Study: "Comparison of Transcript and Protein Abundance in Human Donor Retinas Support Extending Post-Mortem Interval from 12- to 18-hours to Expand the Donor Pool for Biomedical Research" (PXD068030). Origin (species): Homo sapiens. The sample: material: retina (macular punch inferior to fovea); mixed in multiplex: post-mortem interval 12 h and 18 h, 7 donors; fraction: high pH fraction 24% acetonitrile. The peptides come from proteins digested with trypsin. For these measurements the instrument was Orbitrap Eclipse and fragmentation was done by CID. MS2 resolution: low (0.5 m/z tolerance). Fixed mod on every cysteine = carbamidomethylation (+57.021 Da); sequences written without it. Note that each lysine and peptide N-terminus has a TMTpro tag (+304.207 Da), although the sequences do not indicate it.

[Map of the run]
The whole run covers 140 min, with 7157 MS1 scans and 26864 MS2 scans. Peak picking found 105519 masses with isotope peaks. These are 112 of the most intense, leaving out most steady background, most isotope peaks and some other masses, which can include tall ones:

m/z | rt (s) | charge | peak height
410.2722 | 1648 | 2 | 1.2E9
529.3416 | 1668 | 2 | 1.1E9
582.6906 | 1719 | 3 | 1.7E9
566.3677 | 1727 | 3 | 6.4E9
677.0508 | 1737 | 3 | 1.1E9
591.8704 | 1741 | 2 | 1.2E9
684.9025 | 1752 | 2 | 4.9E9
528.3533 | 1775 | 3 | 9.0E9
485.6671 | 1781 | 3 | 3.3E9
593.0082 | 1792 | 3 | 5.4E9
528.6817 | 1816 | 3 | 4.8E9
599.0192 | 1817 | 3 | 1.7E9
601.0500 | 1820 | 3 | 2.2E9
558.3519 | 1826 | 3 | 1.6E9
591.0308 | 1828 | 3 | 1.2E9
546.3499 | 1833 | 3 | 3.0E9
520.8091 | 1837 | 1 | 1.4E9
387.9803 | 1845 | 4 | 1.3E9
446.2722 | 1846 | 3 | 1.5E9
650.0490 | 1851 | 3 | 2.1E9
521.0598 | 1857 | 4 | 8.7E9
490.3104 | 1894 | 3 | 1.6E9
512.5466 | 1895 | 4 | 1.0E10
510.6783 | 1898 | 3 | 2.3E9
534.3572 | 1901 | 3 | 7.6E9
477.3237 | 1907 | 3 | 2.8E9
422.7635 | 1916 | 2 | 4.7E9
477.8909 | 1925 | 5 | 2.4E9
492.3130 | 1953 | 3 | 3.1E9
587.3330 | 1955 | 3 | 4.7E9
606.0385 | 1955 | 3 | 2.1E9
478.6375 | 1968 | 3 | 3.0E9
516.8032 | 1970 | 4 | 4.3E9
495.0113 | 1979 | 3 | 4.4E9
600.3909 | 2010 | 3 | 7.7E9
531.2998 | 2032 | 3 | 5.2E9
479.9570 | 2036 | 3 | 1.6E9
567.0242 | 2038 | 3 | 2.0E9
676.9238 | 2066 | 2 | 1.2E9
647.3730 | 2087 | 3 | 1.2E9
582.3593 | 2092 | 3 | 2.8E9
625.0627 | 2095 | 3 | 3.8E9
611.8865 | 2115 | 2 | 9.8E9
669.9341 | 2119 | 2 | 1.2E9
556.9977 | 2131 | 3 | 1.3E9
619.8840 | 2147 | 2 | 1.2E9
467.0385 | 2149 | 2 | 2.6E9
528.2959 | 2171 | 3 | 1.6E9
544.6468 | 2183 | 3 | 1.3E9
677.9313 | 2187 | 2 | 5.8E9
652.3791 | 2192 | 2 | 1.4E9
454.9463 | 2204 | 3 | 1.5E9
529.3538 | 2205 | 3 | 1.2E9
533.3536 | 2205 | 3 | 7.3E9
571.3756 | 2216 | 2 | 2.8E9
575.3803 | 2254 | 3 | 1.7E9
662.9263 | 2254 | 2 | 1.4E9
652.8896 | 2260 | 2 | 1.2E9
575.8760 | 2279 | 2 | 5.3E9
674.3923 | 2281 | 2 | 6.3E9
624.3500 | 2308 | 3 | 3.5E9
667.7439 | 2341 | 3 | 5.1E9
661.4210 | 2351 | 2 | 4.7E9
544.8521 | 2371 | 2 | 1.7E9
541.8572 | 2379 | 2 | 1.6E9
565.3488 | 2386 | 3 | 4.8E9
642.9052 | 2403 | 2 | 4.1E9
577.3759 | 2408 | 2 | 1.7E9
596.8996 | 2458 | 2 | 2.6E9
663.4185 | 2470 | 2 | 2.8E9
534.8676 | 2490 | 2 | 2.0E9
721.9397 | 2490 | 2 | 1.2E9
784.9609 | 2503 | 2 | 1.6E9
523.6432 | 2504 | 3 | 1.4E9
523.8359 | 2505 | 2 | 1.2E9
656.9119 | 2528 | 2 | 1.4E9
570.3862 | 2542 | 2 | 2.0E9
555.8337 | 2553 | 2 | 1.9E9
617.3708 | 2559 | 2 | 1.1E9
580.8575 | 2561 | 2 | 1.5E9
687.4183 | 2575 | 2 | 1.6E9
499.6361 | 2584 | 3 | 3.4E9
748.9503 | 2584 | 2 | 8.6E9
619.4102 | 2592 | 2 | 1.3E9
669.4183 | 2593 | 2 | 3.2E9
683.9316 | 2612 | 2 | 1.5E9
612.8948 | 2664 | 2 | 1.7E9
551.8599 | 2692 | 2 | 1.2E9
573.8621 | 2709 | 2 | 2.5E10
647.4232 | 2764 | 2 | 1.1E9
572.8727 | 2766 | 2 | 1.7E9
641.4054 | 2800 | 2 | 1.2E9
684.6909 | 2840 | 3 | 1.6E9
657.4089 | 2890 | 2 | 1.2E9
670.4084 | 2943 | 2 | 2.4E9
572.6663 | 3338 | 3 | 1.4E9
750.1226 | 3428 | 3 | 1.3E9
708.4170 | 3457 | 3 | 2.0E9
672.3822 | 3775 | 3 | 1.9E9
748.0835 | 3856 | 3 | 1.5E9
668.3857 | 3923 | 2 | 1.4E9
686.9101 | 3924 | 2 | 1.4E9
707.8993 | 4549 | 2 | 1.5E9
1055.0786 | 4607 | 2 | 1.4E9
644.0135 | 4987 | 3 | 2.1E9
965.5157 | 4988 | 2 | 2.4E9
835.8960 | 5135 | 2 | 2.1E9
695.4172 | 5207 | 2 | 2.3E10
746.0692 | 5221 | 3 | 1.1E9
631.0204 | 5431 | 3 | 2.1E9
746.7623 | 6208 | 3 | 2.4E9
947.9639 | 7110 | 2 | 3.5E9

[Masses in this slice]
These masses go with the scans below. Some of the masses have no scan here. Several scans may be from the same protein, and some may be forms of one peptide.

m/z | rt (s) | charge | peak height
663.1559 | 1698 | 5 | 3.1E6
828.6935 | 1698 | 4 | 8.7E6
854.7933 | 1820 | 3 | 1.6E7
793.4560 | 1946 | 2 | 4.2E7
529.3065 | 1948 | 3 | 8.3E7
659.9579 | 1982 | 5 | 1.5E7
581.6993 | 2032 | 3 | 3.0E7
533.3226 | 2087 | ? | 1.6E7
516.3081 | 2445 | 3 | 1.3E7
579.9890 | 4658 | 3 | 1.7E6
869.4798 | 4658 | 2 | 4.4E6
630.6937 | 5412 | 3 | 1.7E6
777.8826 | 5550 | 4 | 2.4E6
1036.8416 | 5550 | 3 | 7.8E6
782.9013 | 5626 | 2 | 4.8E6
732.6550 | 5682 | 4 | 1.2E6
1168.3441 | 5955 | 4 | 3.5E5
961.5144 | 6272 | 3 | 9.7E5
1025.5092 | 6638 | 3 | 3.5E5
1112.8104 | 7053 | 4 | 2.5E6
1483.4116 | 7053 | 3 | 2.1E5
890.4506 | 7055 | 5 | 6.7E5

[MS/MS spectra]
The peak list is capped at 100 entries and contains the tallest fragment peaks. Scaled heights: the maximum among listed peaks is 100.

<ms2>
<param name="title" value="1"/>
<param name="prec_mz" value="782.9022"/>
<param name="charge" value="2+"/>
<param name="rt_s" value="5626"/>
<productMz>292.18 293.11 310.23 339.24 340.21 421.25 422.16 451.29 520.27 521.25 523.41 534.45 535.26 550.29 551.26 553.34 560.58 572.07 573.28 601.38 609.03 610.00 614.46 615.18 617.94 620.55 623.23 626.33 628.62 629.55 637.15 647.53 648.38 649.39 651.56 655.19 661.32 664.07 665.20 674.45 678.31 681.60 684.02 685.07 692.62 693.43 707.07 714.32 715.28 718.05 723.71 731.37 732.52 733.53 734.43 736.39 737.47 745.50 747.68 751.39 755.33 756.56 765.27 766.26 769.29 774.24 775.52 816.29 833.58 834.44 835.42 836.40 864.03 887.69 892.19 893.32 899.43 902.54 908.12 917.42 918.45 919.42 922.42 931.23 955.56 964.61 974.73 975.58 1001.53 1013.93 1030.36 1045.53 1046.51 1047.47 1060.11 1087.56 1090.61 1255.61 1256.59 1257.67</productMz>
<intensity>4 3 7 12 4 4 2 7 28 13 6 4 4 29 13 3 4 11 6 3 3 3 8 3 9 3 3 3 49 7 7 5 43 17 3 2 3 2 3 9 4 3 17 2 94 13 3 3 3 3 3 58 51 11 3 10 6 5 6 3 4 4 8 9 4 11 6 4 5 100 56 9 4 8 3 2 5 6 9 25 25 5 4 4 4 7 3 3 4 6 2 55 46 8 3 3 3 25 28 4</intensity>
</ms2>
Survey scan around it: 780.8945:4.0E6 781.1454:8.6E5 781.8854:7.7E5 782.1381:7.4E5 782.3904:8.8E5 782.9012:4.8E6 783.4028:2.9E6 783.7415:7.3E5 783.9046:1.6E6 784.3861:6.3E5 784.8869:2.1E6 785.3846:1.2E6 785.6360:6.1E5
Sequence: DDIWPNPLQY (probable, 95%)
Protein: Protein SET (SET, Q01105) (or a close relative)
Fragment matches: y2-H2O+ 292.18, y2+ 310.23, y4+ 520.27, b3+ 648.38, b3+ M+1 649.39, y6-NH3+ 714.32, y6+ 731.37, b4+ 834.44, b4+ M+1 835.42, y7+ 917.42, b6+ 1045.53, b6+ M+1 1046.51, b8+ 1255.61

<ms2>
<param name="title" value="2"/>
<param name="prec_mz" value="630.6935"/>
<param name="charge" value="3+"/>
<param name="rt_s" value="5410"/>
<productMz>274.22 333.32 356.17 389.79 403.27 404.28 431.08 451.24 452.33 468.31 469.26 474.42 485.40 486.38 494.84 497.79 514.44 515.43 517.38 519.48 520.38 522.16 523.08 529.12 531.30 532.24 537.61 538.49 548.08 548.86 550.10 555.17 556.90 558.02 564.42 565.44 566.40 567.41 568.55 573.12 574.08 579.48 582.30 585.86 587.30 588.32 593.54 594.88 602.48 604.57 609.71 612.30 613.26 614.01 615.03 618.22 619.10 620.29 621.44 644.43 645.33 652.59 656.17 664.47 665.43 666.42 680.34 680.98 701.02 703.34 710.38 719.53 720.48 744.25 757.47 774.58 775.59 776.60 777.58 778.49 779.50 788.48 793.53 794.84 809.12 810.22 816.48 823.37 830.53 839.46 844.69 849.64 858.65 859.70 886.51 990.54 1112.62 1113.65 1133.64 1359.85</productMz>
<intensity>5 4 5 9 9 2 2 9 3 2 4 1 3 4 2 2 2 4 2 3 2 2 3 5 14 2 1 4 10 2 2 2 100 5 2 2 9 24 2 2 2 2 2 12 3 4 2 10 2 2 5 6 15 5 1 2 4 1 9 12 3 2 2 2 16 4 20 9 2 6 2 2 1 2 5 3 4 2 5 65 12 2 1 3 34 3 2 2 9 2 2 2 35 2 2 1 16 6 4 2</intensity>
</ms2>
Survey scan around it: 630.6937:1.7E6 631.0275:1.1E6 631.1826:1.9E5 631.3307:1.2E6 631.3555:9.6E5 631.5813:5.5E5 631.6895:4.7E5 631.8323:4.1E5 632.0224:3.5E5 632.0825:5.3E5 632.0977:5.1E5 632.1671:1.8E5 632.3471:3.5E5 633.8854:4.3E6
Sequence: NFVLPEEIIQEVR (secure, 99%)
Protein: MRG/MORF4L-binding protein (MRGBP, Q9NV56)
Fragment matches: y2+ 274.22, b4++ 389.79, y3+ 403.27, y3+ M+1 404.28, y4+ 531.30, y4+ M+1 532.24, y9++ 556.90, b2+ 566.40, b7++ 567.41, y10++ 613.26, y5+ 644.43, y5+ M+1 645.33, b3+ 665.43, b3+ M+1 666.42, b9++ 680.34, y6+ 757.47, b4+ 778.49, b4+ M+1 779.50, b11++ 809.12, b12++ 858.65, y7+ 886.51, y9+ 1112.62, y9+ M+1 1113.65, b7+ 1133.64, b9+ 1359.85

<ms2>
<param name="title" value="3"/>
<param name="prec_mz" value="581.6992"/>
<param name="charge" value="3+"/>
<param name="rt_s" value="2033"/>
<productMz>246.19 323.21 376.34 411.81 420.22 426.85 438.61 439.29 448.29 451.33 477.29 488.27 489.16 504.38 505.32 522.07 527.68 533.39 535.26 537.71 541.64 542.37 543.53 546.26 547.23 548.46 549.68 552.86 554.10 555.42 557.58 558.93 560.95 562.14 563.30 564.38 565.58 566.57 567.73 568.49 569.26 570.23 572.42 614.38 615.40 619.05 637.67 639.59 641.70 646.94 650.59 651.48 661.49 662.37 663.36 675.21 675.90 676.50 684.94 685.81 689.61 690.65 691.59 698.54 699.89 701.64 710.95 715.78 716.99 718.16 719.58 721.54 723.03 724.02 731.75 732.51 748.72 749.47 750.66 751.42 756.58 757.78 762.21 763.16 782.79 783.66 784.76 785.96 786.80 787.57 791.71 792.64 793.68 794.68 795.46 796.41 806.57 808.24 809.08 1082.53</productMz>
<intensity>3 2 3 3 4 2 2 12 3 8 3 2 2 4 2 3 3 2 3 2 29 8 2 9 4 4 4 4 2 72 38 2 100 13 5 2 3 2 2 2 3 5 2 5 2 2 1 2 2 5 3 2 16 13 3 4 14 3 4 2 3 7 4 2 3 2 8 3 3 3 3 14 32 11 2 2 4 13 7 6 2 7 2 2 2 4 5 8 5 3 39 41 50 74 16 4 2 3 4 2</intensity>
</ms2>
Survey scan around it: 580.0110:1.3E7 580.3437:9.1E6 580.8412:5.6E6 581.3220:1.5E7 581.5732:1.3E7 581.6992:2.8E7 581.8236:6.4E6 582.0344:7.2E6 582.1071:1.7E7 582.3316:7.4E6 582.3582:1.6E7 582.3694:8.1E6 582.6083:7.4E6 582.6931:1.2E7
Sequence: DKTEPIK (probable, 90%)
Protein: Lipoamide acyltransferase component of branched-chain alpha-keto acid dehydrogenase complex, mitochondrial (DBT, P11182)
Fragment matches: b1+ 420.22, y1+ 451.33, b4++ 541.64, y2-H2O+ 546.26, y2-H2O+ M+1 547.23, y3+ 661.49

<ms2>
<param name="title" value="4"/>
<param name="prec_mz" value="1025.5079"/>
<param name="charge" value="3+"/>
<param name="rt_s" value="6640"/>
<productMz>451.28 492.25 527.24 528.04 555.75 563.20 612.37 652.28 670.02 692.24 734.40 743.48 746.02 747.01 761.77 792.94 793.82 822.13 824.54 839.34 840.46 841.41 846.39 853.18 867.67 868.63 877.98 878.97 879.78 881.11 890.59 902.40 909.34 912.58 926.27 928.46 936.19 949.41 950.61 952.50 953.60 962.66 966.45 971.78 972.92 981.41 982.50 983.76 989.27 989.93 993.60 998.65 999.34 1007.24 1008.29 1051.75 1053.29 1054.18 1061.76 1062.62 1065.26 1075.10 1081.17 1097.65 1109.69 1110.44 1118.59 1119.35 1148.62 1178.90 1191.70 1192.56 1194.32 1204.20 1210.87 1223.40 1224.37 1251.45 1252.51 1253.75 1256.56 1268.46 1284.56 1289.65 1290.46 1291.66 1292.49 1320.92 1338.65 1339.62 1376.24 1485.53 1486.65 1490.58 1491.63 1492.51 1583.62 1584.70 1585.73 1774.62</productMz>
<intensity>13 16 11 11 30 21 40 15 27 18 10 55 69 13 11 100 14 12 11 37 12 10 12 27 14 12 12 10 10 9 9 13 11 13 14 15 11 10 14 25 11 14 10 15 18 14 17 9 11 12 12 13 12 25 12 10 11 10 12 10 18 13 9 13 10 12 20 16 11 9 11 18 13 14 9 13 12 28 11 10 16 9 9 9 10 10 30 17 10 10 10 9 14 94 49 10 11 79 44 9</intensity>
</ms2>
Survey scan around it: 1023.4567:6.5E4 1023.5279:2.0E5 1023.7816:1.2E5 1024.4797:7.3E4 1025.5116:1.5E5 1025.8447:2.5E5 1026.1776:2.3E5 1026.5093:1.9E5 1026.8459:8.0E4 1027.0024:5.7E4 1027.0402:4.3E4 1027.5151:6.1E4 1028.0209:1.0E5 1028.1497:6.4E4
Sequence: TMSGTAEAGLDFVPAAGELLFEAGEMR (secure, 99%)
Protein: Adhesion G-protein coupled receptor V1 (ADGRV1, Q8WXG9)
Fragment matches: y4+ 492.25, y5+ 563.20, b10++ 612.37, y6+ 692.24, b12++ 743.48, y14++ 746.02, b13++ 792.94, y7+ 839.34, y7+ M+1 840.46, b16++ 912.58, y8+ 952.50, y8+ M+1 953.60, b7+ 982.50, b9+ 1110.44, b20++ 1118.59, y10+ 1194.32, y11+ 1251.45, y11+ M+1 1252.51, b22++ 1256.56, b23++ 1292.49, b24++ 1320.92, b11+ 1338.65, b11+ M+1 1339.62, b12+ 1485.53, y14+ 1490.58, y14+ M+1 1491.63, b13+ 1584.70, b13+ M+1 1585.73

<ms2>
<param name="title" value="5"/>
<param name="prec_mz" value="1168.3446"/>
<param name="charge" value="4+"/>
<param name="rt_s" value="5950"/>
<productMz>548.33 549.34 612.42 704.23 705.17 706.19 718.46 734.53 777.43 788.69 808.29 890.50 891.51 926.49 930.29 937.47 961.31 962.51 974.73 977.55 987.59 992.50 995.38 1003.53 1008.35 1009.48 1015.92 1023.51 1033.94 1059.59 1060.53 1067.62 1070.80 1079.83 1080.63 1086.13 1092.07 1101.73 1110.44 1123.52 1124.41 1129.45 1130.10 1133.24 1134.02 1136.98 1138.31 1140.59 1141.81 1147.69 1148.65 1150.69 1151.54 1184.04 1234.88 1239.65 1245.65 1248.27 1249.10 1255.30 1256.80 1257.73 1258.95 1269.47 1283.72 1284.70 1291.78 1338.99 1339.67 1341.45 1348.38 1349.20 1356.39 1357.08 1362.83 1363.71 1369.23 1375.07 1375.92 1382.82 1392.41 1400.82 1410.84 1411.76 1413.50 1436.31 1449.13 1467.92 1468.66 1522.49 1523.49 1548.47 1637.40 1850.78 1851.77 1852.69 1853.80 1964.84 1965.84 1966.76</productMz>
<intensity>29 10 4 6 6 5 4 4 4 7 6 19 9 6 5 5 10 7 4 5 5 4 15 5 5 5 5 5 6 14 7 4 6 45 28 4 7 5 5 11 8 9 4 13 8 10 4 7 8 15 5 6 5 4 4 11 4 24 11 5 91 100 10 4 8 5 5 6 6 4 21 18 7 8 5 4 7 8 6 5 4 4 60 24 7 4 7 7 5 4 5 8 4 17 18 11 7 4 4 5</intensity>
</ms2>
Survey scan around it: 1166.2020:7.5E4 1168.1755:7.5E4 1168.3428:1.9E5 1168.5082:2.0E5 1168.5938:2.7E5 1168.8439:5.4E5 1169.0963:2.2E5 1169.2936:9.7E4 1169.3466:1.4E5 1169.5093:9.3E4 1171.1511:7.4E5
Sequence: ASNSLISGLSQDEEDPPLPPTPMNSLVDECPLDQGLPK isolated at M+1 (probable, 85%)
Protein: Exopolyphosphatase PRUNE1 (PRUNE1, Q86TP1)
Fragment matches: y2+ 548.33, y4+ 718.46, b5+ 777.43, b6+ 890.50, b6+ M+1 891.51, y6+ 961.31, y6+ M+1 962.51, b7+ 977.55, y15++ 995.38, b18++ 1079.83, b9+ 1147.69, b9+ M+1 1148.65, y20++ 1256.80, b11+ 1362.83, b11+ M+1 1363.71, y24++ 1467.92, b15+ 1850.78, b15+ M+1 1851.77

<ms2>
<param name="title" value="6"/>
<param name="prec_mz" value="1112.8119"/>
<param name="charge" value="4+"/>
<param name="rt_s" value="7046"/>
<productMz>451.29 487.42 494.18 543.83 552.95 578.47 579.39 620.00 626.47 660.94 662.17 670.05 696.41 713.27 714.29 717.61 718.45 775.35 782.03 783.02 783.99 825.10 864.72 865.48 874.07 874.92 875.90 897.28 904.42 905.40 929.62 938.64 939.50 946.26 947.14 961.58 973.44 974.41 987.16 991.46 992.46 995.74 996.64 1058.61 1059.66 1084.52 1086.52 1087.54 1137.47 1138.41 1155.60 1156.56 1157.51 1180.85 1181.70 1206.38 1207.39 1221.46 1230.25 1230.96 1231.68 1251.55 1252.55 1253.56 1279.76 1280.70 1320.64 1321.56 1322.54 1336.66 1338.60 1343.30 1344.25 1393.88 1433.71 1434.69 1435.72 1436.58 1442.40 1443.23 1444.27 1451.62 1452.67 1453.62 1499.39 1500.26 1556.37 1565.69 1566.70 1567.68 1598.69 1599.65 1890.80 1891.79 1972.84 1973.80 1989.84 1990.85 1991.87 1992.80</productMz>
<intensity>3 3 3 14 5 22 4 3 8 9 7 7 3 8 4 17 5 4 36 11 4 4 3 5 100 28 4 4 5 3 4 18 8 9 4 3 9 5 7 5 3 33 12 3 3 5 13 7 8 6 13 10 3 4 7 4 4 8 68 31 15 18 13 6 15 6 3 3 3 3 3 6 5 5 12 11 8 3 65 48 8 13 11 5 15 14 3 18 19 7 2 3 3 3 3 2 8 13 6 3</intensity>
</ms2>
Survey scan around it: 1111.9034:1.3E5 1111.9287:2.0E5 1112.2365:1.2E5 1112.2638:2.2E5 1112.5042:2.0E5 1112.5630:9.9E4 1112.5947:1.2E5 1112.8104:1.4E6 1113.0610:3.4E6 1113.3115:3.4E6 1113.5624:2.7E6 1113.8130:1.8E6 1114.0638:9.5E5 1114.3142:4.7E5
Sequence: EIDLESIFSLNPDLVPDEEIEPSPET(+79.97)PPPPASSAK (probable, 95%)
Protein: Kinesin-like protein KIF2A (KIF2A, O00139)
Fragment matches: y1+ 451.29, y9++ 578.47, b8++ 626.47, y4+ 696.41, b4+ 775.35, y12++ 782.03, y14++ 874.07, b5+ 904.42, b5+ M+1 905.40, y15++ 938.64, y16-H3PO4++ or b14++ 946.26, y7+ 961.58, b6-H2O+ 973.44, b6-H2O+ M+1 974.41, b6+ 991.46, b6+ M+1 992.46, b15++ 995.74, y8+ 1058.61, b7-H2O+ 1086.52, b7-H2O+ M+1 1087.54, y9-H2O+ 1137.47, y9-H2O+ M+1 1138.41, y9+ 1155.60, y9+ M+1 1156.56, y20++ 1230.25, b19++ 1230.96, b8+ 1251.55, b8+ M+1 1252.55, y21++ 1279.76, b9-H2O+ 1320.64, y10+ 1336.66, b9+ 1338.60, b10-H2O+ or y24-NH3++ 1433.71, y24++ 1442.40, b10+ 1451.62, b10+ M+1 1452.67, y25++ 1499.39, b11+ 1565.69, b11+ M+1 1566.70, b15-NH3+ 1972.84, b15-NH3+ M+1 1973.80, b15+ 1989.84, b34-H2O++ or b34-NH3++ 1990.85

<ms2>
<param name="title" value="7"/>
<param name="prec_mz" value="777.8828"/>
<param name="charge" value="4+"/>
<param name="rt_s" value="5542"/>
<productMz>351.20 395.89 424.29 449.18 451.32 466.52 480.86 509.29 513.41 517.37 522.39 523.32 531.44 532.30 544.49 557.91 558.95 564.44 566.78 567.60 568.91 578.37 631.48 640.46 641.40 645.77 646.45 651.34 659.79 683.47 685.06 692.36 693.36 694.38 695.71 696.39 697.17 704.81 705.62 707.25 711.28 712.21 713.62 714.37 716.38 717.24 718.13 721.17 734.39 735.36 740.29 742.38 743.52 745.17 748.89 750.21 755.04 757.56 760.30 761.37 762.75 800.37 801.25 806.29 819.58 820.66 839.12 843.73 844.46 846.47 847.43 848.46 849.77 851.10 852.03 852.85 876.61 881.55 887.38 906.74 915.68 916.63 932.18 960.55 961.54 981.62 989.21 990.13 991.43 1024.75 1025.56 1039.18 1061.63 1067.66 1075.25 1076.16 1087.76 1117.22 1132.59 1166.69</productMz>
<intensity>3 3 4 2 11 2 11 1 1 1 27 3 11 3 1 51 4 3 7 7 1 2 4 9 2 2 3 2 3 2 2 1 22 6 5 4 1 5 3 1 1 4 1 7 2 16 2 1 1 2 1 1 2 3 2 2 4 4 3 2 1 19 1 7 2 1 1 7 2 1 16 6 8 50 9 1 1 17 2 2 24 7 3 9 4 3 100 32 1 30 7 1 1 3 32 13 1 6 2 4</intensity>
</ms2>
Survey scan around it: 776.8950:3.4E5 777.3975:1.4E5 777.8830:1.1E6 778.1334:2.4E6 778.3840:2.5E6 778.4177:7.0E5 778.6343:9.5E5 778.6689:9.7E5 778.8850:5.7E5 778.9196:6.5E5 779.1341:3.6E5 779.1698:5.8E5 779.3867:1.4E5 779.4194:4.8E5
Sequence: ICDPGLTAFEPEALGNLVEGM(+15.99)DFHR (probable, 90%)
Protein: Calcium/calmodulin-dependent protein kinase type II subunit delta (CAMK2D, Q13557)
Fragment matches: b6++ 480.86, b7++ 531.44, b2+ 578.37, b9++ 640.46, b3+ 693.36, b3+ M+1 694.38, y19+++ 717.24, y6-H2O+ 760.30, b5+ 847.43, b5+ M+1 848.46, y15++ 851.10, y16++ 915.68, b6+ 960.55, b6+ M+1 961.54, y17++ 989.21, y18++ 1024.75, y19++ 1075.25

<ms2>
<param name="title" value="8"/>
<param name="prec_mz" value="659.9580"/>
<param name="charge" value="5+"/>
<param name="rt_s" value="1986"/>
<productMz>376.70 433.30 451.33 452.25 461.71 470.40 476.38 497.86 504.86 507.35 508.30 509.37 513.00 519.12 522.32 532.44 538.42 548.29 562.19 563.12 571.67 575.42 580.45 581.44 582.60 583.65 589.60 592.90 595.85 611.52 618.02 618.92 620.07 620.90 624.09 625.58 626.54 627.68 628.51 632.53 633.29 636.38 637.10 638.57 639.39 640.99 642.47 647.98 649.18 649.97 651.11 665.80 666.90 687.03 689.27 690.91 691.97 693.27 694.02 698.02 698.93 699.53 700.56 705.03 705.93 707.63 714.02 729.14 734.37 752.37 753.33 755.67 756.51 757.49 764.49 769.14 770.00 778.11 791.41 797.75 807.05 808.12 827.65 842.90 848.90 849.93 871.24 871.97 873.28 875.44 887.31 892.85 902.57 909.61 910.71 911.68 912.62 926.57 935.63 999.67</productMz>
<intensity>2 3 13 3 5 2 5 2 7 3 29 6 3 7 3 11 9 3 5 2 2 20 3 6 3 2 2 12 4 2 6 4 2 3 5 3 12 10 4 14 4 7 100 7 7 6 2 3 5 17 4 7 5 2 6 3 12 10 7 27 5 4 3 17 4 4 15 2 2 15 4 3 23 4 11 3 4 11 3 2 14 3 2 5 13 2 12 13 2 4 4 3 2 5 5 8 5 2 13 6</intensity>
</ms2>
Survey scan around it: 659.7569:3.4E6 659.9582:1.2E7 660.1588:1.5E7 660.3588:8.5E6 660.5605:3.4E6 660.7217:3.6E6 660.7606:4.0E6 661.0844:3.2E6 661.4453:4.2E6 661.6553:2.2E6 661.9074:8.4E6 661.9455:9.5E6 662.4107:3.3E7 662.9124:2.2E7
Sequence: KQEEQMETEQQNKDEGK (secure, 99%)
Protein: PC4 and SFRS1-interacting protein (PSIP1, O75475)
Fragment matches: y1+ 451.33, y1+ M+1 452.25, y2+ 508.30, y2+ M+1 509.37, y5++ 592.90, b5++ 626.54, y3+ 637.10, y6++ 649.97, b6++ 691.97, y7++ 714.02, y4+ 752.37, y4+ M+1 753.33, b7++ 756.51, y8++ 778.11, b8++ 807.05, b13+++ 848.90, b10++ 935.63

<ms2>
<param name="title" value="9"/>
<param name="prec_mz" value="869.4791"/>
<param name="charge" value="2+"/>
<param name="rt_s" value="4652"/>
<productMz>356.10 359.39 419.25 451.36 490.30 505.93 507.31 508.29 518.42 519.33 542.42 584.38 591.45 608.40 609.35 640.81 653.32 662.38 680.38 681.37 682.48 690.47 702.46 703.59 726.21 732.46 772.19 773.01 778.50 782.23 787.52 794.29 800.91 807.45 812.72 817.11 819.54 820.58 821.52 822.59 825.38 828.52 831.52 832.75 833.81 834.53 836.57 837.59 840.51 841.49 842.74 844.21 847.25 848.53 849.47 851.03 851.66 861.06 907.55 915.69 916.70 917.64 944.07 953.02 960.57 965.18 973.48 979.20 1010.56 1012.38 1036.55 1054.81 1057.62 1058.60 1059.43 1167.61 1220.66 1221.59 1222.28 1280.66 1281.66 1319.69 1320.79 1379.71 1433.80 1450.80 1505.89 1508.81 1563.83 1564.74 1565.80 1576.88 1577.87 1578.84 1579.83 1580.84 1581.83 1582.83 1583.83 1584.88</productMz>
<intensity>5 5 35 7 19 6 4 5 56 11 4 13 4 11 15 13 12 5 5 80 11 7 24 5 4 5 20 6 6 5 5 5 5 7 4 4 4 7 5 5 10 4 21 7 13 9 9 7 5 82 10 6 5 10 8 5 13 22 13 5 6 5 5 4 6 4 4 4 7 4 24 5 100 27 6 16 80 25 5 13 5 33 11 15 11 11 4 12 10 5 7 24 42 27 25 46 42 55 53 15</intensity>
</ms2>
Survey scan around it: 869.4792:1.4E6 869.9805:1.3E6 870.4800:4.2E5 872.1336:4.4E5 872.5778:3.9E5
Sequence: NVYPEEMIVALR (secure, 99%)
Protein: Regulation of nuclear pre-mRNA domain-containing protein 2 (RPRD2, Q5VT52)
Fragment matches: y3+ 359.39, b1+ 419.25, a2+ 490.30, b2+ 518.42, b2+ M+1 519.33, a3+ 653.32, b3+ 681.37, b3+ M+1 682.48, y6+ 702.46, y6+ M+1 703.59, b4+ 778.50, y7+ 831.52, b5+ 907.55, y8+ 960.57, b6+ 1036.55, y9+ 1057.62, y9+ M+1 1058.60, b7+ 1167.61, y10+ 1220.66, y10+ M+1 1221.59, b8+ 1280.66, b8+ M+1 1281.66, y11+ 1319.69, y11+ M+1 1320.79, b9+ 1379.71, b10-NH3+ 1433.80, b10+ 1450.80, b11+ 1563.83, b11+ M+1 1564.74

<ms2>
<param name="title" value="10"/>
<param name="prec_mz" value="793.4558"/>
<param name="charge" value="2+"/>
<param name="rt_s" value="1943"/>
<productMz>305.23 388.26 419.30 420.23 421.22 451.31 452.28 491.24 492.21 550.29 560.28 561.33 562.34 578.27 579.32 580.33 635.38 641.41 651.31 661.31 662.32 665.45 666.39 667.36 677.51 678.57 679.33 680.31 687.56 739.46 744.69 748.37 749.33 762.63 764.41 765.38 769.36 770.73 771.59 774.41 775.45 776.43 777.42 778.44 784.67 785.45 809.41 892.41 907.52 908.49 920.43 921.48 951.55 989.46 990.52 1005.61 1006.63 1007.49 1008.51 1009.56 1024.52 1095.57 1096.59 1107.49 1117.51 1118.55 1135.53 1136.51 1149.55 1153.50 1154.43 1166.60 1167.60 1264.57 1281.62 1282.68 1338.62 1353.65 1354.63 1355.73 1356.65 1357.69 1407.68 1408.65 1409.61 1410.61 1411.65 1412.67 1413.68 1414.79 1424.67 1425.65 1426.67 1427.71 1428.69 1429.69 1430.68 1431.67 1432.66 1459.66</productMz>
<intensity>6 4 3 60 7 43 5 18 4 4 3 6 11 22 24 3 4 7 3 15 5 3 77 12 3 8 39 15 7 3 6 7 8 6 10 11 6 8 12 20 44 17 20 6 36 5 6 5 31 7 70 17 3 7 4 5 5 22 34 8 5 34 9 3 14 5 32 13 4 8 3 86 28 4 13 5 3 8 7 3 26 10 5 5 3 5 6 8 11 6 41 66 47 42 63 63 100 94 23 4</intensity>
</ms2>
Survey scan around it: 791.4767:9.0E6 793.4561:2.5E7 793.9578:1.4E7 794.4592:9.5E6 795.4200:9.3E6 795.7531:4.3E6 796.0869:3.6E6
Sequence: DASTLQSQK (secure, 99%)
Protein: High mobility group nucleosome-binding domain-containing protein 4 (HMGN4, O00479)
Fragment matches: b1+ 420.23, b1+ M+1 421.22, y1+ 451.31, y1+ M+1 452.28, b2+ 491.24, b2+ M+1 492.21, a3+ 550.29, b3-H2O+ 560.28, y2-H2O+ 561.33, y2-NH3+ 562.34, b3+ 578.27, y2+ 579.32, y2+ M+1 580.33, a4+ 651.31, b4-H2O+ 661.31, b4-H2O+ M+1 662.32, y3+ 666.39, y3+ M+1 667.36, b4+ 679.33, b4+ M+1 680.31, a5+ 764.41, b5-H2O+ 774.41, y4-NH3+ 777.42, y4-NH3+ M+1 778.44, parent-H2O++ 784.67, y5+ 907.52, y5+ M+1 908.49, b6+ 920.43, b6+ M+1 921.48, b7-H2O+ 989.46, b7+ 1007.49, y6+ 1008.51, y6+ M+1 1009.56, y7+ 1095.57, y7+ M+1 1096.59, b8-H2O+ 1117.51, b8+ 1135.53, b8+ M+1 1136.51, y8-NH3+ 1149.55, y8+ 1166.60, y8+ M+1 1167.60

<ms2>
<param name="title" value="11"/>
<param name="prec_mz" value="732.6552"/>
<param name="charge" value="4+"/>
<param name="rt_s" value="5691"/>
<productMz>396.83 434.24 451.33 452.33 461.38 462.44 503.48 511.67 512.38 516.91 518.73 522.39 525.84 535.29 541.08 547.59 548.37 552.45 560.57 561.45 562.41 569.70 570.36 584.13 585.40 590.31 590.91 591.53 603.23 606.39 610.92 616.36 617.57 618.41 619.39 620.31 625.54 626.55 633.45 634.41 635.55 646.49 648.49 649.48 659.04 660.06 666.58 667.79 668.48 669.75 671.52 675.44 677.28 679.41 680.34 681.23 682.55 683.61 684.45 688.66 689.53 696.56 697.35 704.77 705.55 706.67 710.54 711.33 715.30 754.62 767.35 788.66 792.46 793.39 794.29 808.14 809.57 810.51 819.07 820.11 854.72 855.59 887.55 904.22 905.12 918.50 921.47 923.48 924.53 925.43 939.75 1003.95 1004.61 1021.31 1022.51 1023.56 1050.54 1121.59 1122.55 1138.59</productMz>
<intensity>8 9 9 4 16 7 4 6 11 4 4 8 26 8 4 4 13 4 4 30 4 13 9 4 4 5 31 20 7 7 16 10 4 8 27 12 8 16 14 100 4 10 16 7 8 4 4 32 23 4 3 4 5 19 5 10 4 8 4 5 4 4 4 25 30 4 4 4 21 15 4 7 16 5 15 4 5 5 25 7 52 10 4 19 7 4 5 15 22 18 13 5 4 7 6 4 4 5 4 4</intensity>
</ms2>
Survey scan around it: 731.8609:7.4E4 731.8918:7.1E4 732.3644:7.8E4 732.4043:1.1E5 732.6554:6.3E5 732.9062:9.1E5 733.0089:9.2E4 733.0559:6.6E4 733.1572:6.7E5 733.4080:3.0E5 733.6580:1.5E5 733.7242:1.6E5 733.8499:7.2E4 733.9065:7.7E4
Sequence: SDTALEEAVAEVLDHRPIEPK (secure, 99%)
Protein: Exopolyphosphatase PRUNE1 (PRUNE1, Q86TP1)
Fragment matches: y1-NH3+ 434.24, y1+ 451.33, y6++ 522.39, y2+ 548.37, y7++ 590.91, b10++ 646.49, y8++ 648.49, b4+ 679.41, b4+ M+1 680.34, b16+++ 681.23, y10++ 754.62, b5+ 792.46, b5+ M+1 793.39, b19+++ 794.29, y11++ 819.07, y12++ 854.72, y5+ 887.55, y13++ 904.22, b6+ 921.47, y14++ 939.75, b7+ 1050.54, b8+ 1121.59, b8+ M+1 1122.55

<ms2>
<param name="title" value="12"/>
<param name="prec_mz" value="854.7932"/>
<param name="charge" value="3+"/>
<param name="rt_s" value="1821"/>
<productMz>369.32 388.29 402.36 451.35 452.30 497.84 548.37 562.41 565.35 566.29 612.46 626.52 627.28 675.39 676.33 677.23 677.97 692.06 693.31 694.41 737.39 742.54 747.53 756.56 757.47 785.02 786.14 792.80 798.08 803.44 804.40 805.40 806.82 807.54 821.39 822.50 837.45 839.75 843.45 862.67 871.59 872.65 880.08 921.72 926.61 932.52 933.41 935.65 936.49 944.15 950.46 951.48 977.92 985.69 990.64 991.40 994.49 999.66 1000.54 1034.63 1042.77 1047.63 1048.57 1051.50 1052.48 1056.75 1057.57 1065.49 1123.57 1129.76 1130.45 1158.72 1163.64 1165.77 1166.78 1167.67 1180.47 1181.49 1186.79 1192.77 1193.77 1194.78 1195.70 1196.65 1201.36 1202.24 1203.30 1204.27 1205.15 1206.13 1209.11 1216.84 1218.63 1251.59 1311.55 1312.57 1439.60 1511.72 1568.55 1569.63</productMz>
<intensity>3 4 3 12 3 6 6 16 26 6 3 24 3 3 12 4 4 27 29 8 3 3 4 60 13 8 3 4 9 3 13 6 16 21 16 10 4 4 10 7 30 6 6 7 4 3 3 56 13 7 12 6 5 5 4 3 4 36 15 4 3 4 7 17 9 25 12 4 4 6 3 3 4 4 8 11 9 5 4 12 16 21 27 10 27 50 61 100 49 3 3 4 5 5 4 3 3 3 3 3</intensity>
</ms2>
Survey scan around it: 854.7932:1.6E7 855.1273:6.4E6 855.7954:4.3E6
Compared with scan 8, this peptide measures about 733.40 Da lighter. Shared peaks include scan 8's b5++, b6++, b7++, b8++, b10++ and y1+.
Sequence: KQEEQMETEQQNK (secure, 99%)
Protein: PC4 and SFRS1-interacting protein (PSIP1, O75475)
Fragment matches: y1+ 451.35, y1+ M+1 452.30, b4++ 562.41, y2+ 565.35, y2+ M+1 566.29, b5++ 626.52, y3-H2O+ 675.39, y3-NH3+ 676.33, y3-NH3+ M+1 677.23, b6++ 692.06, y3+ 693.31, y3+ M+1 694.41, b1+ 737.39, b7++ 756.56, y10++ 785.02, b8-H2O++ 798.08, y4-H2O+ 803.44, y4-NH3+ 804.40, y4-NH3+ M+1 805.40, b8++ 806.82, y4+ 821.39, y4+ M+1 822.50, a2+ 837.45, b9++ 871.59, y5-H2O+ 932.52, y5-NH3+ 933.41, b10++ 935.65, y5+ 950.46, y5+ M+1 951.48, b3+ 994.49, b11++ 999.66, y6+ 1051.50, y6+ M+1 1052.48, b12++ 1056.75, b4+ 1123.57, y7+ 1180.47, y7+ M+1 1181.49, b5+ 1251.59, y8+ 1311.55, y8+ M+1 1312.57, y9+ 1439.60, b7+ 1511.72, y10+ 1568.55, y10+ M+1 1569.63

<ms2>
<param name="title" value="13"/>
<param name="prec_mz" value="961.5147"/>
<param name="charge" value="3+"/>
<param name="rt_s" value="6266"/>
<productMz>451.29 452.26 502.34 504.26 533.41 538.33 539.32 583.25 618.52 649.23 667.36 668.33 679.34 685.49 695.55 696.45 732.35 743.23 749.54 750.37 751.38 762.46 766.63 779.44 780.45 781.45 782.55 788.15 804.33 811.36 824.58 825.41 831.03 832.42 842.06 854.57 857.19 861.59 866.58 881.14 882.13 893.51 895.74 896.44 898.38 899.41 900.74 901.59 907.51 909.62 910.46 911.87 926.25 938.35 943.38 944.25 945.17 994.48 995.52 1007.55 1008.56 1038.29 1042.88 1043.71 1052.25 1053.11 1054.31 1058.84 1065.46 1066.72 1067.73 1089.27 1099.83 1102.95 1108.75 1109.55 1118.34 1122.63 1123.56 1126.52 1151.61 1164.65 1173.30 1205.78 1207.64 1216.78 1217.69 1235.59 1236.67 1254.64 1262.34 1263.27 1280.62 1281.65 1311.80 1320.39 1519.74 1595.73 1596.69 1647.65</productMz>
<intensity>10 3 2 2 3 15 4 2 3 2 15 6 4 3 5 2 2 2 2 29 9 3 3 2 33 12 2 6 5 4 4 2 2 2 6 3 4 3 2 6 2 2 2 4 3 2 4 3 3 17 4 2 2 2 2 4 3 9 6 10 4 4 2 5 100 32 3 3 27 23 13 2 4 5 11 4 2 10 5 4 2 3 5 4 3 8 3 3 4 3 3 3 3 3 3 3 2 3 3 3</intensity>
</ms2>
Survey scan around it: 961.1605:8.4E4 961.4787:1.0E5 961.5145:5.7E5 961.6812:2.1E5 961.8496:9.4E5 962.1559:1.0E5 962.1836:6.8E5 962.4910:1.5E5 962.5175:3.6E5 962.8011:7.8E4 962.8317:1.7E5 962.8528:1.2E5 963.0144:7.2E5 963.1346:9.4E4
Sequence: DTGTAPFAPNLEEIN(+0.98)NILESK (favoured, 75%); else DTGTAPFAPNLEEINN(+0.98)ILESK (outside chance, 20%)
The site of the modification is ambiguous.
Protein: Cordon-bleu protein-like 1 (COBLL1, Q53SF7)
Fragment matches, assuming the first: y1+ 451.29, y1+ M+1 452.26, y2+ 538.33, y2+ M+1 539.32, y3+ 667.36, y3+ M+1 668.33, b4+ 679.34, b5-H2O+ 732.35, b5+ 750.37, b5+ M+1 751.38, y4-H2O+ 762.46, y4+ 780.45, y4+ M+1 781.45, y5+ 893.51, y13++ 909.62, b7+ 994.48, y6+ 1007.55, y6+ M+1 1008.56, b17++ 1052.25, b8+ 1065.46, b18++ 1108.75, y7+ 1122.63, y7+ M+1 1123.56, b20++ 1216.78, y8+ 1235.59

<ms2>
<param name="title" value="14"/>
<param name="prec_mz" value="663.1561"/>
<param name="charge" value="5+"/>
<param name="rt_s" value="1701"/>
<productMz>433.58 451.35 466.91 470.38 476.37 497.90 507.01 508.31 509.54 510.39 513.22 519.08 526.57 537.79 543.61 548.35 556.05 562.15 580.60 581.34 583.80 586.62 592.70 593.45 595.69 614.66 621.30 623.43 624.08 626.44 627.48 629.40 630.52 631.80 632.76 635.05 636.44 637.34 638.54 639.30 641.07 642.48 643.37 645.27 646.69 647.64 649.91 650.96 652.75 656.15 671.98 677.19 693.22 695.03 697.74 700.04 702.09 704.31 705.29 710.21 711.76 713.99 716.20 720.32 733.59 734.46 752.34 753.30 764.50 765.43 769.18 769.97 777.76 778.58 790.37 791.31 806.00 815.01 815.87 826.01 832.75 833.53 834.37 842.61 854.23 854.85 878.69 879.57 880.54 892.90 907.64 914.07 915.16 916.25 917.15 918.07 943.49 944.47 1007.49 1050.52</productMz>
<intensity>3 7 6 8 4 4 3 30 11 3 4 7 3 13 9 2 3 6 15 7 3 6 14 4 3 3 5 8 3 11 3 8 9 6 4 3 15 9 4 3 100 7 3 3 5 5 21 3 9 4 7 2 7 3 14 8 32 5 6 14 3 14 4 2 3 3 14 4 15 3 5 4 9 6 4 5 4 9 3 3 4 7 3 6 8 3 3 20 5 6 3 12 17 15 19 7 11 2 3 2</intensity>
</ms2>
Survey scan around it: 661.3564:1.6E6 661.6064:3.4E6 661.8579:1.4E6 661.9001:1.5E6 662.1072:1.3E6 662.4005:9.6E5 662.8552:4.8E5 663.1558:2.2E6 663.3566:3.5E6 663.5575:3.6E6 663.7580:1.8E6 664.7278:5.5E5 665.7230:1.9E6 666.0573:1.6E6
Compared with scan 8, this peptide measures about 15.99 Da heavier. The peaks in common include scan 8's b5++, y1+, y2+, y4+, y6++ and y7++. Shifted by that mass, divided by the ion's charge: scan 8's b7++ to 764.50, b8++ to 815.01, b10++ to 943.49, b13+++ to 854.23.
Sequence: KQEEQM(+15.99)ETEQQNKDEGK (secure, 99%)
Protein: PC4 and SFRS1-interacting protein (PSIP1, O75475)
Fragment matches: y1+ 451.35, y2+ 508.31, b5++ 626.44, y6++ 649.91, y7++ 713.99, y4+ 752.34, y4+ M+1 753.30, b7++ 764.50, b8++ 815.01, b13+++ 854.23, b9++ 879.57, b10++ 943.49

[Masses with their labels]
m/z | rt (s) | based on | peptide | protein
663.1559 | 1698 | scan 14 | KQEEQM(+15.99)ETEQQNKDEGK | PSIP1
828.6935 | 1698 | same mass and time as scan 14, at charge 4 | KQEEQM(+15.99)ETEQQNKDEGK | PSIP1
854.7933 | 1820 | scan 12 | KQEEQMETEQQNK | PSIP1
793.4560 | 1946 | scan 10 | DASTLQSQK | HMGN4
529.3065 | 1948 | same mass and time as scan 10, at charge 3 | DASTLQSQK | HMGN4
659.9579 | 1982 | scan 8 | KQEEQMETEQQNKDEGK | PSIP1
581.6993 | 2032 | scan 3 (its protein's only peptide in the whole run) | DKTEPIK | DBT (rests on one peptide)
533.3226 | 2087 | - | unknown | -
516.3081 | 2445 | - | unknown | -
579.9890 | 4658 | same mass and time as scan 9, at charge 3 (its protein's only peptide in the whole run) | NVYPEEMIVALR | RPRD2 (rests on one peptide)
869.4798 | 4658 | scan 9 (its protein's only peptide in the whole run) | NVYPEEMIVALR | RPRD2 (rests on one peptide)
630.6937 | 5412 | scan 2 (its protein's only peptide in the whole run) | NFVLPEEIIQEVR | MRGBP (rests on one peptide)
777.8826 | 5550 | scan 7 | ICDPGLTAFEPEALGNLVEGM(+15.99)DFHR | CAMK2D
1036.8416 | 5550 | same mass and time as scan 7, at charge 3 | ICDPGLTAFEPEALGNLVEGM(+15.99)DFHR | CAMK2D
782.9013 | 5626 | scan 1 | DDIWPNPLQY | SET (or a close relative)
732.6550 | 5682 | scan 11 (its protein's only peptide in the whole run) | SDTALEEAVAEVLDHRPIEPK | PRUNE1 (rests on one peptide)
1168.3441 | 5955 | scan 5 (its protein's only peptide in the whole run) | ASNSLISGLSQDEEDPPLPPTPMNSLVDECPLDQGLPK isolated at M+1 | PRUNE1 (rests on one peptide)
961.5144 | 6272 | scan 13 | DTGTAPFAPNLEEIN(+0.98)NILESK (site uncertain) | COBLL1
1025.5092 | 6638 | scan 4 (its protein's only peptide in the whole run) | TMSGTAEAGLDFVPAAGELLFEAGEMR | ADGRV1 (rests on one peptide)
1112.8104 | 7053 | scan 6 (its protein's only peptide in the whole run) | EIDLESIFSLNPDLVPDEEIEPSPET(+79.97)PPPPASSAK | KIF2A (rests on one peptide)
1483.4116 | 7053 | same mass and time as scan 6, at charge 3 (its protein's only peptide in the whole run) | EIDLESIFSLNPDLVPDEEIEPSPET(+79.97)PPPPASSAK | KIF2A (rests on one peptide)
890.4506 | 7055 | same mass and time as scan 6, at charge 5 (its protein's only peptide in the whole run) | EIDLESIFSLNPDLVPDEEIEPSPET(+79.97)PPPPASSAK | KIF2A (rests on one peptide)

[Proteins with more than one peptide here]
- Scans 5 and 11: 2 peptides of Exopolyphosphatase PRUNE1 (PRUNE1, Q86TP1). These scans cover residues 113-133 and 390-427 of its 453 residues.
- Scans 8, 12 and 14: 2 peptides of PC4 and SFRS1-interacting protein (PSIP1, O75475). These scans cover residues 317-333 of its 530 residues.